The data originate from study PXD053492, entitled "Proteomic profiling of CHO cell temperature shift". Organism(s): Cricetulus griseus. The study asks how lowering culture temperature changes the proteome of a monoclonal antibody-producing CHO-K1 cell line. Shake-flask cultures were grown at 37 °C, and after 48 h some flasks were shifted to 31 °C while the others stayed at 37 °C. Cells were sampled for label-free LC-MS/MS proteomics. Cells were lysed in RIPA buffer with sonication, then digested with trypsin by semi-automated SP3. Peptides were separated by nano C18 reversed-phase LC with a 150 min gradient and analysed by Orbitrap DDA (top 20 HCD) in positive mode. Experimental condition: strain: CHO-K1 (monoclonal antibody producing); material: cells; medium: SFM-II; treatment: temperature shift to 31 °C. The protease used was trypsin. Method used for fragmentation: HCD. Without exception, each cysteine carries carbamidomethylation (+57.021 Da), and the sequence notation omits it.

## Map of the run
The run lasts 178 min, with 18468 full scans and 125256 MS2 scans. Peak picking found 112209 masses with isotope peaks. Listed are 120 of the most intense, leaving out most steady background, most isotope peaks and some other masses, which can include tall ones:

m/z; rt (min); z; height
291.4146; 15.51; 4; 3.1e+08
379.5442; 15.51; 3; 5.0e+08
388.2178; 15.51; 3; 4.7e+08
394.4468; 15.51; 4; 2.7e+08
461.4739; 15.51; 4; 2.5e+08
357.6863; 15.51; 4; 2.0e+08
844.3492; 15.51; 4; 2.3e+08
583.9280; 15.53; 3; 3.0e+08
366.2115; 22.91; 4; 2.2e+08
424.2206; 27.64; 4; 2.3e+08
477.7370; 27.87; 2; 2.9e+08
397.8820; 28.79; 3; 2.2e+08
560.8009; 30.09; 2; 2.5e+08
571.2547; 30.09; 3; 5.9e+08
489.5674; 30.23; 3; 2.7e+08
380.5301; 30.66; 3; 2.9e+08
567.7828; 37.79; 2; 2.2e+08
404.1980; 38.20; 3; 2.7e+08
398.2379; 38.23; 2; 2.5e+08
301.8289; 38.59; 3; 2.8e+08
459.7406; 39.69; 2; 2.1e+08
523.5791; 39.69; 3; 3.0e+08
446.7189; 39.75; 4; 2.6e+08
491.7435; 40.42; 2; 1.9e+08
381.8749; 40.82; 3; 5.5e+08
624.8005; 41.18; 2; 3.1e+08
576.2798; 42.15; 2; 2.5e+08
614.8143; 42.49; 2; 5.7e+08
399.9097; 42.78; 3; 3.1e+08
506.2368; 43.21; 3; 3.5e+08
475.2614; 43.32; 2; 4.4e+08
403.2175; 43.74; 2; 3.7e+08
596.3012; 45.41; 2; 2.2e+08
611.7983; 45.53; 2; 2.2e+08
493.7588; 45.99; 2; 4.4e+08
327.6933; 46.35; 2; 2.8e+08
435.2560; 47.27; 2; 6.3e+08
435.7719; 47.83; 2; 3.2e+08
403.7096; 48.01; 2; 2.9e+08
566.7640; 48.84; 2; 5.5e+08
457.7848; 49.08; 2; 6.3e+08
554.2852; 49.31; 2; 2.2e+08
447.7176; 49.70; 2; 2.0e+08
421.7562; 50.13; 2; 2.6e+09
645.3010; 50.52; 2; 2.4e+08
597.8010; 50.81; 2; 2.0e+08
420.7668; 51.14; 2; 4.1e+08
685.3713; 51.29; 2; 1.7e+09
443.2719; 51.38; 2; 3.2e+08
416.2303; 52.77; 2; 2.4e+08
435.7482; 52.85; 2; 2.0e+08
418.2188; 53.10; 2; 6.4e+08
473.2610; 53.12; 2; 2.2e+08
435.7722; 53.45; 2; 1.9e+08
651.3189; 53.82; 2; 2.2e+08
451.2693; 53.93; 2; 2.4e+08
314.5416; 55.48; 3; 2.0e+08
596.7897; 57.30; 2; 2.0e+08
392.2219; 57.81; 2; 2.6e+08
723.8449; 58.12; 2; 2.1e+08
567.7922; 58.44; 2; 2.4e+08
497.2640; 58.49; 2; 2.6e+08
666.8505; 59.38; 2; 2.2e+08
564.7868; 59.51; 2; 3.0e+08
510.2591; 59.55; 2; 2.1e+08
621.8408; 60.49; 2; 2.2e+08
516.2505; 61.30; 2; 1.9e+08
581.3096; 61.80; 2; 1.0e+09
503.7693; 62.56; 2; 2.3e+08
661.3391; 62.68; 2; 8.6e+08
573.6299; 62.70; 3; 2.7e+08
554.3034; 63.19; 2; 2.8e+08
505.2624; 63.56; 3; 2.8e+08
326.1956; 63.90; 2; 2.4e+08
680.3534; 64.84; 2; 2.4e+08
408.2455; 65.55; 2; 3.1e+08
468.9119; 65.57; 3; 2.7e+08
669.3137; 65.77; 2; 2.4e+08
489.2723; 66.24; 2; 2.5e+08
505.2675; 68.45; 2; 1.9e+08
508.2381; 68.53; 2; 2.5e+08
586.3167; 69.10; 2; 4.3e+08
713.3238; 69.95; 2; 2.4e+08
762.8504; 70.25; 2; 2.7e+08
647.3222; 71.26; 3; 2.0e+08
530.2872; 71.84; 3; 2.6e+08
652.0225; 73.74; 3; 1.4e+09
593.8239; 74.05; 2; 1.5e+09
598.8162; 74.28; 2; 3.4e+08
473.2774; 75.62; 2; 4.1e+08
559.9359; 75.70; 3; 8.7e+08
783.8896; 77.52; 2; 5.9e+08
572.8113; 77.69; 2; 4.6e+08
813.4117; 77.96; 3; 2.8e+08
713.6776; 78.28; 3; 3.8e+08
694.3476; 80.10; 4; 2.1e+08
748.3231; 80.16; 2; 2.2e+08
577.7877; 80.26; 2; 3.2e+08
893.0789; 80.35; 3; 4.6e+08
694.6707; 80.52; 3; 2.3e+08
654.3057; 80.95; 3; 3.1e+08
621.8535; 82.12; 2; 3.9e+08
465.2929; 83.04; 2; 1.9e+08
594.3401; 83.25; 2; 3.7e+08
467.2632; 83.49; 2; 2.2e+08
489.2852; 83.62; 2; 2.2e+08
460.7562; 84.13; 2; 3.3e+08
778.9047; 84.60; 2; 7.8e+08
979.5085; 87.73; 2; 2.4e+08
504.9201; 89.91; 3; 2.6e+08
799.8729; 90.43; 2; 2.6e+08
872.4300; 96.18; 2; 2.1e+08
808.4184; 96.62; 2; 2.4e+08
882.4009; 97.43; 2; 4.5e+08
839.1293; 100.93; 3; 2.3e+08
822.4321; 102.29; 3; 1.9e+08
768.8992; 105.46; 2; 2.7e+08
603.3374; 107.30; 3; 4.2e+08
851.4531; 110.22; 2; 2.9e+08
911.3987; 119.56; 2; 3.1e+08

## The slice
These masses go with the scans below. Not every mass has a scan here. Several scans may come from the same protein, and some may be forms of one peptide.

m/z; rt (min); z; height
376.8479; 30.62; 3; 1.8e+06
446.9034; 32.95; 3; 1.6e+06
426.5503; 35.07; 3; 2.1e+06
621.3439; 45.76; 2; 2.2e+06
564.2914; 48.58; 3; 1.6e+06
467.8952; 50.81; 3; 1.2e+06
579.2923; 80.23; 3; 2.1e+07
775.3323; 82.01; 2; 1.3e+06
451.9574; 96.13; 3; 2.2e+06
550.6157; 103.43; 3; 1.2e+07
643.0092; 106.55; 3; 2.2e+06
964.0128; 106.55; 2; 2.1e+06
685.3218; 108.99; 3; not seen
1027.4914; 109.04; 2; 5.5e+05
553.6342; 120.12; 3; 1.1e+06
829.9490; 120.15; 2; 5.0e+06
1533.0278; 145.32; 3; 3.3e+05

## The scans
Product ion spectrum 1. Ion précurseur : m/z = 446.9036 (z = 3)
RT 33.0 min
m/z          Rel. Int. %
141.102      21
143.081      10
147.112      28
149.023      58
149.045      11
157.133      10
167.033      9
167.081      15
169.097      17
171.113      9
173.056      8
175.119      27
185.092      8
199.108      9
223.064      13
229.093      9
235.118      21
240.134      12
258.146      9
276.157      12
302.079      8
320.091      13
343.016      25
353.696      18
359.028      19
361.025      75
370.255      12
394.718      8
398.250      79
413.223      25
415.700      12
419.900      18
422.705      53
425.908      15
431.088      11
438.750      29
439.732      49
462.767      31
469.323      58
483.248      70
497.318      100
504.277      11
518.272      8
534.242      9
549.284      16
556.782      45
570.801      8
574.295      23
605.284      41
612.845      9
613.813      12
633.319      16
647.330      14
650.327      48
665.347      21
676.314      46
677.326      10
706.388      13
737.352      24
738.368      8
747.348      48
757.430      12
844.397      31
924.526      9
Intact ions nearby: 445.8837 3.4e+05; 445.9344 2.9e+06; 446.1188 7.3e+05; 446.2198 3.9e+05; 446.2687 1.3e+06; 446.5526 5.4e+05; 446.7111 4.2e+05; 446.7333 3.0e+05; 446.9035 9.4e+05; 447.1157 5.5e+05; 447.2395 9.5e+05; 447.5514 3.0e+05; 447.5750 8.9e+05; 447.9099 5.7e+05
Top hit: TPSEPQLRPEGK, probability 0.90
Marked peaks: 147.112 [y1]; 171.113 [a2]; 199.108 [b2]; 258.146 [a3]; 413.223 [y11+++]; 462.767 [y8++]; 570.801 [y10++]; 924.526 [y8]

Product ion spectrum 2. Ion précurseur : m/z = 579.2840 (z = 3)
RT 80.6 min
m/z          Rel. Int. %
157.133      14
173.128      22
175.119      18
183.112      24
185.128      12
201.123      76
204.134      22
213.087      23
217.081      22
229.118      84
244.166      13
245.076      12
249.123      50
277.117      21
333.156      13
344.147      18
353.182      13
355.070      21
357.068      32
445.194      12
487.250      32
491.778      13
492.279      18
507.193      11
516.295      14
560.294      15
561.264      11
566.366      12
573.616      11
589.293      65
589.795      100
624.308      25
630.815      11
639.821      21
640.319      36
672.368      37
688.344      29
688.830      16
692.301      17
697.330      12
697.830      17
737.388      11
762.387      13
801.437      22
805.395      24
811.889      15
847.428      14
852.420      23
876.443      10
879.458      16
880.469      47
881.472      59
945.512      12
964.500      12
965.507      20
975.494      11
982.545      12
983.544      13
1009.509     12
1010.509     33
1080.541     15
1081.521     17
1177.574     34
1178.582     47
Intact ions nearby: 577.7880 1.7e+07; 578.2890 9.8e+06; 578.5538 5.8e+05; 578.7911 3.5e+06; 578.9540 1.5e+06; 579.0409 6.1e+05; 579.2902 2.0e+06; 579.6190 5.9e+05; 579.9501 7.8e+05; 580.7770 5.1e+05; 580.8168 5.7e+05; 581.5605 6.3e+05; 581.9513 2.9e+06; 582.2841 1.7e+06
Top hit: LSNDDLNYLQTHFR, probability 0.95
Marked peaks: 173.128 [a2]; 175.119 [y1]; 183.112 [b2-H2O]; 201.123 [b2]; 560.294 [y4]; 801.437 [y6]; 811.889 [y13++]; 964.500 [y7]
Probably mixed in: LDIDTPDIDIHGPEGK, charge 3, m/z 578.95; its peaks: 204.134 [y2]; 229.118 [b2]; 487.250 [y5]; 624.308 [y6]; 852.420 [y8]; 965.507 [y9]

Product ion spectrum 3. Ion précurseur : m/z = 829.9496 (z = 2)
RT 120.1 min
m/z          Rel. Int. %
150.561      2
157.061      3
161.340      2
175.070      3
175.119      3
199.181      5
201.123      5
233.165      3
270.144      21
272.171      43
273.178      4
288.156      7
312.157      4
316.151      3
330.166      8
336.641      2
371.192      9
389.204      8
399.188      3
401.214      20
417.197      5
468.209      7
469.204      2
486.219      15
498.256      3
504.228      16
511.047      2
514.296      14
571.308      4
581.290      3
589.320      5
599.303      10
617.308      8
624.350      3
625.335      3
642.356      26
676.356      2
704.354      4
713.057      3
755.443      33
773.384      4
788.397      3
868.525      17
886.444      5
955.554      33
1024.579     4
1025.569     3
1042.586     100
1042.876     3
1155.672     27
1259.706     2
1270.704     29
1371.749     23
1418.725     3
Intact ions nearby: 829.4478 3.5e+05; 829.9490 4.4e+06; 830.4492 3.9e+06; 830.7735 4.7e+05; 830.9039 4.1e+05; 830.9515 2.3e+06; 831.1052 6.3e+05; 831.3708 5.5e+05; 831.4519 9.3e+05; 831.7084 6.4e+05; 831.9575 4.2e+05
Top hit: SSLTDISSLLQIEPR, probability 0.99
Marked peaks: 157.061 [b2-H2O]; 175.070 [b2]; 175.119 [y1]; 201.123 [internal-SL]; 270.144 [b3-H2O]; 272.171 [y2]; 288.156 [b3]; 312.157 [internal-LTD-H2O]; 316.151 [internal-DIS]; 330.166 [internal-LTD]; 371.192 [b4-H2O]; 389.204 [b4]; 401.214 [y3]; 417.197 [internal-SLTD]; 486.219 [b5-H2O]; 504.228 [b5]; 514.296 [y4]; 589.320 [a6]; 599.303 [b6-H2O]; 617.308 [b6]; 624.350 [y5-H2O]; 625.335 [y5-NH3]; 642.356 [y5]; 676.356 [a7]; 704.354 [b7]; 755.443 [y6]; 868.525 [y7]; 886.444 [b9-H2O]; 955.554 [y8]; 1024.579 [y9-H2O]; 1025.569 [y9-NH3]; 1042.586 [y9]; 1155.672 [y10]; 1270.704 [y11]; 1371.749 [y12]

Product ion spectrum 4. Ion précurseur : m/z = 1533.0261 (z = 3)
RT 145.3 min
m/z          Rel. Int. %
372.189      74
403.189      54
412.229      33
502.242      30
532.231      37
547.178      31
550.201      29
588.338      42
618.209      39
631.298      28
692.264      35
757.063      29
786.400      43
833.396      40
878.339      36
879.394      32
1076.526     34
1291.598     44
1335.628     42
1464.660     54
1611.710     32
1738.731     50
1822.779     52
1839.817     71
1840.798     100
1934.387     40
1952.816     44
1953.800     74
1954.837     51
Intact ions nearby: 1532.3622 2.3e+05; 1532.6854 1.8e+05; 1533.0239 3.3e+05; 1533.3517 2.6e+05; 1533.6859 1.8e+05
Top hit: NTGVISCTVCLEEFQTPITYLSEPVDVYSDWIDACEAANQ with an M+2 precursor, probability 0.55
Marked peaks: 372.189 [b4]; 403.189 [y4]; 532.231 [y5]; 588.338 [internal-PITYL]; 692.264 [y6]; 833.396 [b8]; 878.339 [y8]; 1738.731 [y15-H2O]; 1822.779 [b16-NH3]; 1839.817 [b16]; 1952.816 [y17]

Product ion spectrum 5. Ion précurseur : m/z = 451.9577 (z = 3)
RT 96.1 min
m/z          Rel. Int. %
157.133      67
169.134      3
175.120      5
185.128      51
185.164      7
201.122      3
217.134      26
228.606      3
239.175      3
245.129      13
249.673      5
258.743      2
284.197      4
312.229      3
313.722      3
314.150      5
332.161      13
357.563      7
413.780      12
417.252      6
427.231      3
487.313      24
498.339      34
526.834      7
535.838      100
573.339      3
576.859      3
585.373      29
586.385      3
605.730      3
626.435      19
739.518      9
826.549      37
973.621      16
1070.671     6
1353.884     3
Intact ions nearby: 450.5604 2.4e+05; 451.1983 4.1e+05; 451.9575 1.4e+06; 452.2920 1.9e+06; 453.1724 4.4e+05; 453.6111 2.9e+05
Top hit: ALVPFSIKPLLR, probability 0.99
Marked peaks: 157.133 [a2]; 175.120 [y1]; 185.128 [b2]; 201.122 [internal-SI]; 217.134 [internal-PF-CO]; 245.129 [internal-PF]; 249.673 [y4++]; 284.197 [b3]; 313.722 [y5++]; 314.150 [internal-PFS-H2O]; 332.161 [internal-PFS]; 357.563 [y9+++]; 413.780 [y7++]; 487.313 [y8++]; 498.339 [y4]; 526.834 [y9-H2O++]; 535.838 [y9++]; 573.339 [internal-PFSIK]; 576.859 [y10-NH3++]; 585.373 [y10++]; 626.435 [y5]; 739.518 [y6]; 826.549 [y7]; 973.621 [y8]; 1070.671 [y9]

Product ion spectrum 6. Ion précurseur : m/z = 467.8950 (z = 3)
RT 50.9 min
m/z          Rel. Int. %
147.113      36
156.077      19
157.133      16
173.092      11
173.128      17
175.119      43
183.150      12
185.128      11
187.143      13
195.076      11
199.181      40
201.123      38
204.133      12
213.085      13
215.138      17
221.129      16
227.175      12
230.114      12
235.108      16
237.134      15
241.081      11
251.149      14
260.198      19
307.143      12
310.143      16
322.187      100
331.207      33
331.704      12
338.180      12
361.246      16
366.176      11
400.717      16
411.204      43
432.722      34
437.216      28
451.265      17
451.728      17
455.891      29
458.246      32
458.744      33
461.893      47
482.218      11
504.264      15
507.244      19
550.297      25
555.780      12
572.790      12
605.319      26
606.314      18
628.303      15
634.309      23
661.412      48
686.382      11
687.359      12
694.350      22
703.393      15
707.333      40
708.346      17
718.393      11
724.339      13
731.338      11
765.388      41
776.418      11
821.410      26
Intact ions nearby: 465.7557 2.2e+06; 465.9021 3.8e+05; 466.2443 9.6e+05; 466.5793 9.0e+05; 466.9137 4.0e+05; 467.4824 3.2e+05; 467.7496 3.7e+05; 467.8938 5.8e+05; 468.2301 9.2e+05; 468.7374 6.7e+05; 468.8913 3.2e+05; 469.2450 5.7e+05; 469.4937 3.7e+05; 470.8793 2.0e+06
Top hit: QELEHSQLDFR, probability 0.99
Marked peaks: 175.119 [y1]; 230.114 [a2]; 241.081 [b2-NH3]; 310.143 [b5-H2O++]; 322.187 [y2]; 437.216 [y3]; 451.728 [y7++]; 461.893 [p-H2O+++]; 507.244 [y8-H2O++]; 550.297 [y4]; 572.790 [y9++]; 628.303 [y10-H2O++]; 765.388 [y6]

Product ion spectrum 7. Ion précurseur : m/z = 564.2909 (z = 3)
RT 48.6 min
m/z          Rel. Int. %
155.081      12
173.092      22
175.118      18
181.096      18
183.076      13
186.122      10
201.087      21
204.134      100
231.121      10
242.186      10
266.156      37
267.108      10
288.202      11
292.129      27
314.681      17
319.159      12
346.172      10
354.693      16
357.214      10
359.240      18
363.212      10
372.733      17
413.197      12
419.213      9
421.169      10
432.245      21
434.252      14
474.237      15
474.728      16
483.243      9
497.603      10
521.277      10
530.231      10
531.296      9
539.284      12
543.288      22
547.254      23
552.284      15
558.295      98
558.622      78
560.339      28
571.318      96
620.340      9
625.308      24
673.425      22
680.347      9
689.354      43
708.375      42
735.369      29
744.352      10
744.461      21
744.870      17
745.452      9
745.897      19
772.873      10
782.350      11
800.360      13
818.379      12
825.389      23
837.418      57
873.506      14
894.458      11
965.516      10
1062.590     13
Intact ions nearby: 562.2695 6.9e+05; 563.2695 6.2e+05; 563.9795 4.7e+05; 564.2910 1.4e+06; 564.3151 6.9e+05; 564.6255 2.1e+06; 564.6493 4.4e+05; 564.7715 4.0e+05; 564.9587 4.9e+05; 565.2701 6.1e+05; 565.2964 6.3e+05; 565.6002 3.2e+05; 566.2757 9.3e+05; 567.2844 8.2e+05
Top hit: EAIKDCTEALKLDGK, probability 0.99
Marked peaks: 173.092 [a2]; 183.076 [b2-H2O]; 186.122 [y2-H2O]; 201.087 [b2]; 204.134 [y2]; 242.186 [internal-IK]; 319.159 [y3]; 357.214 [internal-IKD]; 372.733 [y7++]; 432.245 [y4]; 497.603 [y13+++]; 521.277 [y14+++]; 539.284 [b5-H2O]; 558.295 [p-H2O+++]; 558.622 [p-NH3+++]; 560.339 [y5]; 625.308 [y11++]; 673.425 [y6]; 680.347 [y12-H2O++]; 689.354 [y12++]; 735.369 [b13-H2O++]; 744.461 [y7]; 745.897 [y13++]; 800.360 [b7-H2O]; 873.506 [y8]

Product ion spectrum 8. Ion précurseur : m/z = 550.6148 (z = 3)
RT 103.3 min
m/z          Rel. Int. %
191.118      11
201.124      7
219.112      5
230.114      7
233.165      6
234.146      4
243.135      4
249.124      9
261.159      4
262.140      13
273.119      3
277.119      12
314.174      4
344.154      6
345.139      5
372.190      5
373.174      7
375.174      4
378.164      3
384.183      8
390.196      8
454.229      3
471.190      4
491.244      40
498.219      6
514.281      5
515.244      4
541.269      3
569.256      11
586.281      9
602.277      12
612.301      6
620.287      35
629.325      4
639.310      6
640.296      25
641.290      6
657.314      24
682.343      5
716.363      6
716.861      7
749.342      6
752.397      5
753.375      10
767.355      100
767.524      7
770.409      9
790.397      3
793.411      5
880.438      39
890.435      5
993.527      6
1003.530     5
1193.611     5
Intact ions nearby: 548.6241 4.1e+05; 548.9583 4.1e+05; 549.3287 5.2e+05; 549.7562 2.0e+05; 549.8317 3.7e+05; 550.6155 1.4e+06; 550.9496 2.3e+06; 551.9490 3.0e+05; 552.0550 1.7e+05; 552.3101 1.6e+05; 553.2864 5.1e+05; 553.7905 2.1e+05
Top hit: AANSLEALIFETQDK, probability 0.75
Marked peaks: 201.124 [internal-SL]; 230.114 [internal-TQ]; 233.165 [internal-IF-CO]; 243.135 [internal-LE]; 249.124 [internal-FE-CO]; 261.159 [internal-IF]; 262.140 [y2]; 273.119 [internal-ANS]; 277.119 [internal-FE]; 344.154 [b4]; 345.139 [internal-TQD]; 372.190 [y3-H2O]; 373.174 [y3-NH3]; 375.174 [y6-H2O++]; 378.164 [internal-FET]; 384.183 [y6++]; 390.196 [y3]; 491.244 [y4]; 569.256 [b6-NH3]; 586.281 [b6]; 602.277 [y5-H2O]; 620.287 [y5]; 629.325 [a7]; 639.310 [b7-H2O]; 640.296 [b7-NH3]; 657.314 [b7]; 749.342 [y6-H2O]; 752.397 [b8-H2O]; 753.375 [b8-NH3]; 767.355 [y6]; 770.409 [b8]; 880.438 [y7]; 993.527 [y8]; 1193.611 [y10]

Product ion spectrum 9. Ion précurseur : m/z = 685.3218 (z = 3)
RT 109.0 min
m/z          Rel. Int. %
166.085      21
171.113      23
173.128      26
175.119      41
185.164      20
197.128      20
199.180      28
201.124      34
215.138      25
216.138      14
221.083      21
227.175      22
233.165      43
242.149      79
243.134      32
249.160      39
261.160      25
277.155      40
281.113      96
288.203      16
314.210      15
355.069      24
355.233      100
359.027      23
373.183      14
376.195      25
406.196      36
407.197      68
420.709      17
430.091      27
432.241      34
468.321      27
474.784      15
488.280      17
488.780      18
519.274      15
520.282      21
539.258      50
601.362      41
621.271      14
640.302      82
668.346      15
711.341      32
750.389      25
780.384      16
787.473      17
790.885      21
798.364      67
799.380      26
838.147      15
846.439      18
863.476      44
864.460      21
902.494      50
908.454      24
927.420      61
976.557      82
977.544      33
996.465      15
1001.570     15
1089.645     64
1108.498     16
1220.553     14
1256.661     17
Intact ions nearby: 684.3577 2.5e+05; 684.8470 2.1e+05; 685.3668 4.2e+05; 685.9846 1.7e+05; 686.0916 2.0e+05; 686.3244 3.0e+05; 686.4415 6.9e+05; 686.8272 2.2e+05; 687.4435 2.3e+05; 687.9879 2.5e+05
Top hit: YSESLLFSSLESATYSNR, probability 0.90
Marked peaks: 175.119 [y1]; 376.195 [y3]; 539.258 [y4]; 640.302 [y5]; 711.341 [y6]; 798.364 [y7]; 927.420 [y8]; 996.465 [b9-H2O]

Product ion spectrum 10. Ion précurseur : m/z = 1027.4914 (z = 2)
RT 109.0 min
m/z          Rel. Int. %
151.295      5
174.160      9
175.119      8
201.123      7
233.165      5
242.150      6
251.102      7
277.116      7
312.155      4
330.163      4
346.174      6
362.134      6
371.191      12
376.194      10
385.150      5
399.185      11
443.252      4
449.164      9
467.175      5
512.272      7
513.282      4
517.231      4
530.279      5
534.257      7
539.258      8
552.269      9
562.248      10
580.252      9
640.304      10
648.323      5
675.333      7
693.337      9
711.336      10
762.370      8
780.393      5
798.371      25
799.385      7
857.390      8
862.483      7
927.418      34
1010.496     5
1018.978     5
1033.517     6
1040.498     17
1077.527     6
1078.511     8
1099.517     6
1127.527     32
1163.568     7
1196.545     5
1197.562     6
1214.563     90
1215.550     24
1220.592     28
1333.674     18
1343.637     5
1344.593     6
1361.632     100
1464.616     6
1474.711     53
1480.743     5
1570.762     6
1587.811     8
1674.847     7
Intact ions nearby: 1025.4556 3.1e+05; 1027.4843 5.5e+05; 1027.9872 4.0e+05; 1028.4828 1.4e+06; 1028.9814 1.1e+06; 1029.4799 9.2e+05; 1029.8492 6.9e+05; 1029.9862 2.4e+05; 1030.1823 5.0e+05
The same neutral mass as scan 9, at another charge and at about the same time. The peaks in common include that scan's y1, y3, y4, y5, y6, y7 and y8.
Top hit: YSESLLFSSLESATYSNR, probability 0.99
Marked peaks: 175.119 [y1]; 201.123 [internal-SL]; 251.102 [b2]; 312.155 [internal-ESL-H2O]; 330.163 [internal-ESL]; 362.134 [b3-H2O]; 376.194 [y3]; 443.252 [internal-ESLL]; 449.164 [b4-H2O]; 467.175 [b4]; 539.258 [y4]; 552.269 [a5]; 562.248 [b5-H2O]; 580.252 [b5]; 640.304 [y5]; 675.333 [b6-H2O]; 693.337 [b6]; 711.336 [y6]; 798.371 [y7]; 927.418 [y8]; 1018.978 [p-NH3++]; 1040.498 [y9]; 1127.527 [y10]; 1196.545 [y11-H2O]; 1214.563 [y11]; 1343.637 [b12]; 1344.593 [y12-NH3]; 1361.632 [y12]; 1474.711 [y13]; 1570.762 [y14-NH3]; 1587.811 [y14]; 1674.847 [y15]
Probably mixed in: STNGDTFLGGEDFDQALLR, charge 2, m/z 1028.48; its peaks: 862.483 [y7]; 1163.568 [y10]; 1220.592 [y11]; 1333.674 [y12]; 1480.743 [y13]

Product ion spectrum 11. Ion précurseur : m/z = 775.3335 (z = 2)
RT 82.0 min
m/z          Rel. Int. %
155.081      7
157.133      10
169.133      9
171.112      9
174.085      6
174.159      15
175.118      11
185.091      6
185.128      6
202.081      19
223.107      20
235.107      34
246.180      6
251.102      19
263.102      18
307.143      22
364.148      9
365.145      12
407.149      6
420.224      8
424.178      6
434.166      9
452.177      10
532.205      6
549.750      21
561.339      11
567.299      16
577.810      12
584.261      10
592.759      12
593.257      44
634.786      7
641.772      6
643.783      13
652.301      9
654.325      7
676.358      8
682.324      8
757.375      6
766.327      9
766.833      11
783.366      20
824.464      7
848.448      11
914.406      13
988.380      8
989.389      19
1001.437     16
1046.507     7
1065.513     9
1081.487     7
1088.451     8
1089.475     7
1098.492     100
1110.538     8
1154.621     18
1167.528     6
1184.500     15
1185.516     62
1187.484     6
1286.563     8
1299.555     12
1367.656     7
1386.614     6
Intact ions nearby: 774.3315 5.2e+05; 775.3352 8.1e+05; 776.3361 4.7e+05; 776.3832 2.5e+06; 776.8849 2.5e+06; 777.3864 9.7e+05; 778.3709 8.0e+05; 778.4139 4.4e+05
Top hit: YSNSPSMTDFLCK, probability 0.99
Marked peaks: 174.085 [internal-SN-CO]; 185.091 [internal-SP]; 202.081 [internal-SN]; 223.107 [a2]; 235.107 [internal-DF-CO]; 251.102 [b2]; 263.102 [internal-DF]; 307.143 [y2]; 364.148 [internal-TDF]; 365.145 [b3]; 420.224 [y3]; 434.166 [b4-H2O]; 452.177 [b4]; 532.205 [b5-NH3]; 549.750 [y9++]; 567.299 [y4]; 584.261 [y10-H2O++]; 593.257 [y10++]; 641.772 [y11-NH3++]; 682.324 [y5]; 766.327 [p-H2O++]; 766.833 [p-NH3++]; 783.366 [y6]; 914.406 [y7]; 1001.437 [y8]; 1098.492 [y9]; 1167.528 [y10-H2O]; 1185.516 [y10]; 1299.555 [y11]; 1386.614 [y12]

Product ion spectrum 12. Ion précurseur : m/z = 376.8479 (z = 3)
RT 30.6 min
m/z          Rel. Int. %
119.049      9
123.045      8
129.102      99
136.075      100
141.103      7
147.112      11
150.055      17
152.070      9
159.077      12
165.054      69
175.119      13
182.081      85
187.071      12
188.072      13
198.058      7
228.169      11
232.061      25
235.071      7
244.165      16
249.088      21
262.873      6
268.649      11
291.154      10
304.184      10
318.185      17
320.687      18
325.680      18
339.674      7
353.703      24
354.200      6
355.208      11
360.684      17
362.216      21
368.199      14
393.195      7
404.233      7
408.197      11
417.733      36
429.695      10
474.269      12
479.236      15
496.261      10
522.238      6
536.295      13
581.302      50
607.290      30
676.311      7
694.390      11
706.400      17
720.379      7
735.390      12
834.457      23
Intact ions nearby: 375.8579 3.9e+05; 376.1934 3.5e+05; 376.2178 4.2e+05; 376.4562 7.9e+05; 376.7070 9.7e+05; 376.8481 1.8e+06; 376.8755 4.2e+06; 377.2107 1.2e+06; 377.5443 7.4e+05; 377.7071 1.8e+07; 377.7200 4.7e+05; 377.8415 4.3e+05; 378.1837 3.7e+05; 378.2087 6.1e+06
Top hit: no confident match

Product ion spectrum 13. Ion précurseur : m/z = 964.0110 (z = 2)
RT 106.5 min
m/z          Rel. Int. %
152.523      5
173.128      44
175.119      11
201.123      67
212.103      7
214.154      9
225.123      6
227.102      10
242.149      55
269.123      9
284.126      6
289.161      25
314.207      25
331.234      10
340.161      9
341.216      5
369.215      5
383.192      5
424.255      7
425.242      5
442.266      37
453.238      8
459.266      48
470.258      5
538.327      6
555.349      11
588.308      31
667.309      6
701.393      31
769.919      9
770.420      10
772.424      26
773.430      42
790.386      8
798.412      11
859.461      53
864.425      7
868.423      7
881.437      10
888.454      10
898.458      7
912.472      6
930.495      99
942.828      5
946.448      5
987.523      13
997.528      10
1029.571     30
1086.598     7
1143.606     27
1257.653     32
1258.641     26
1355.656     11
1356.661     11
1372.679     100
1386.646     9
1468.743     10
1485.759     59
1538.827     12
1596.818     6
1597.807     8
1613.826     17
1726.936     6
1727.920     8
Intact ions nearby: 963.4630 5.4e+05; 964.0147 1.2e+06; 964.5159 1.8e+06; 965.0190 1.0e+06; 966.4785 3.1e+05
Top hit: TVLQIDNNVASALEGINR, probability 0.99
Marked peaks: 173.128 [a2]; 175.119 [y1]; 201.123 [b2]; 214.154 [internal-LQ-CO]; 242.149 [internal-LQ]; 289.161 [y2]; 314.207 [b3]; 341.216 [internal-VLQ]; 424.255 [b4-H2O]; 425.242 [b4-NH3]; 442.266 [b4]; 459.266 [y4]; 470.258 [internal-LQID]; 538.327 [b5-NH3]; 555.349 [b5]; 588.308 [y5]; 701.393 [y6]; 772.424 [y7]; 798.412 [y15-H2O++]; 859.461 [y8]; 881.437 [b8-NH3]; 898.458 [b8]; 930.495 [y9]; 997.528 [b9]; 1029.571 [y10]; 1143.606 [y11]; 1257.653 [y12]; 1355.656 [y13-NH3]; 1356.661 [y13-NH3 13C]; 1372.679 [y13]; 1485.759 [y14]; 1613.826 [y15]

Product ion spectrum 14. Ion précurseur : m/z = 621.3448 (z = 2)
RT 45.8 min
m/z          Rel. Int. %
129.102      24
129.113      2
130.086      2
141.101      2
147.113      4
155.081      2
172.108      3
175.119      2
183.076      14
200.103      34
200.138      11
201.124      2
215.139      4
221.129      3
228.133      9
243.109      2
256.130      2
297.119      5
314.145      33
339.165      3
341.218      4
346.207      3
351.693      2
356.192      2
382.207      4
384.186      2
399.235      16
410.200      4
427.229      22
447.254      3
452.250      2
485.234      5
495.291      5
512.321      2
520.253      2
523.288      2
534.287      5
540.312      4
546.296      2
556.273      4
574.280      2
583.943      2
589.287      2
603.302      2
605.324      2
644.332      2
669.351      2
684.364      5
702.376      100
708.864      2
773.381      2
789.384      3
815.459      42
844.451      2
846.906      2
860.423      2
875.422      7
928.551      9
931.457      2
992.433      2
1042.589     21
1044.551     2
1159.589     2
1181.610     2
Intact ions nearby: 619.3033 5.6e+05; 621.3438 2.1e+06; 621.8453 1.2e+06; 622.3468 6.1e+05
Top hit: NQALELERLR, probability 0.90
Marked peaks: 129.113 [imm R]; 175.119 [y1]; 243.109 [b2]; 297.119 [b3-NH3]; 314.145 [b3]; 399.235 [y6-H2O++]; 410.200 [b4-NH3]; 427.229 [b4]; 512.321 [internal-LERL]; 534.287 [b9++]; 556.273 [b5]; 669.351 [b6]; 815.459 [y6]; 928.551 [y7]

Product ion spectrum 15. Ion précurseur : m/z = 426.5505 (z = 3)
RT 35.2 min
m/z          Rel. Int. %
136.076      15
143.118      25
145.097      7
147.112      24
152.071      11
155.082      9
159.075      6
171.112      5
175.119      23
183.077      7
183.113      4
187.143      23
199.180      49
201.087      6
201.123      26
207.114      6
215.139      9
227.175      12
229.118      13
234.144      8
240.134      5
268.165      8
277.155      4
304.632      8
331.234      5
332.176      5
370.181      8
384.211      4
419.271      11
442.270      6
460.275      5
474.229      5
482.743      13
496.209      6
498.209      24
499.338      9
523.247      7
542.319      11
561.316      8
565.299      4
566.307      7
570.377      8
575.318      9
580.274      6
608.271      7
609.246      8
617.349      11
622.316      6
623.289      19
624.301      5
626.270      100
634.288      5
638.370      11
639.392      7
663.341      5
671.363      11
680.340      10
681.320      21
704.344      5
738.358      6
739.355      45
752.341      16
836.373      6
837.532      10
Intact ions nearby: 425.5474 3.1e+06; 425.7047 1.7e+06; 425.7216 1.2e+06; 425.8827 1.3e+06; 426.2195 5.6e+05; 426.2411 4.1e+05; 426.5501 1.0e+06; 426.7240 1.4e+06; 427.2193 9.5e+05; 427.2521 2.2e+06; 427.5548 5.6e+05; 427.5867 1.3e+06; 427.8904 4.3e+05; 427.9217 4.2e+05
Against scan 7, this peptide measures about 413.22 Da lighter. Recurring here: scan 7's b2. Moved by the same mass, divided by the ion's charge: scan 7's y5 to 147.112 (y1 here), y7 to 331.234 (y3 here), y8 to 460.275 (y4 here), y12++ to 482.743 (y8++ here).
Top hit: EAIKDCTEALK, probability 0.90
Marked peaks: 147.112 [y1]; 183.077 [b2-H2O]; 201.087 [b2]; 331.234 [y3]; 442.270 [b4]; 460.275 [y4]; 474.229 [y8-NH3++]; 482.743 [y8++]; 561.316 [y5]; 836.373 [y7]

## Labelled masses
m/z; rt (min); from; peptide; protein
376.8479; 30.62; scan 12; unassigned; -
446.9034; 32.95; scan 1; TPSEPQLRPEGK; Hyal2
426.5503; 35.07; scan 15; EAIKDCTEALK; Tomm34
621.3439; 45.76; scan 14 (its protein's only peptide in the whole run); NQALELERLR; Synm (rests on one peptide)
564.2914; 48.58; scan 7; EAIKDCTEALKLDGK; Tomm34
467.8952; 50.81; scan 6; QELEHSQLDFR; Gcc1
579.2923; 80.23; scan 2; LSNDDLNYLQTHFR; Hyal2
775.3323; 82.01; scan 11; YSNSPSMTDFLCK; Agpat5
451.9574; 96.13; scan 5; ALVPFSIKPLLR; Tomm34
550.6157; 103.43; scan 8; AANSLEALIFETQDK (uncertain); -
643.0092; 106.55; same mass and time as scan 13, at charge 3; TVLQIDNNVASALEGINR; Tomm34
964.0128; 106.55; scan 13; TVLQIDNNVASALEGINR; Tomm34
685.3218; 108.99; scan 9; YSESLLFSSLESATYSNR; Tomm34
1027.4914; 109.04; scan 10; YSESLLFSSLESATYSNR; Tomm34
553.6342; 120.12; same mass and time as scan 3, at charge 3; SSLTDISSLLQIEPR; Tomm34
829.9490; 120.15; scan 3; SSLTDISSLLQIEPR; Tomm34
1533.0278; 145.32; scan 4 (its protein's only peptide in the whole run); NTGVISCTVCLEEFQTPITYLSEPVDVYSDWIDACEAANQ with an M+2 precursor (uncertain); Elof1, if the peptide is right (rests on one peptide)

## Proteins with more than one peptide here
- Scans 1 and 2: 2 peptides of Hyaluronidase (Hyal2, A0A8C2N168). These scans cover residues 401-426 of its 473 residues.
- Scans 3, 5, 7, 9, 10, 13 and 15: 6 peptides of Mitochondrial import receptor subunit TOM34 (Tomm34, A0A3L7HDR5). These scans cover residues 79-90, 110-127, 214-231, 243-257 and 277-291 of its 307 residues.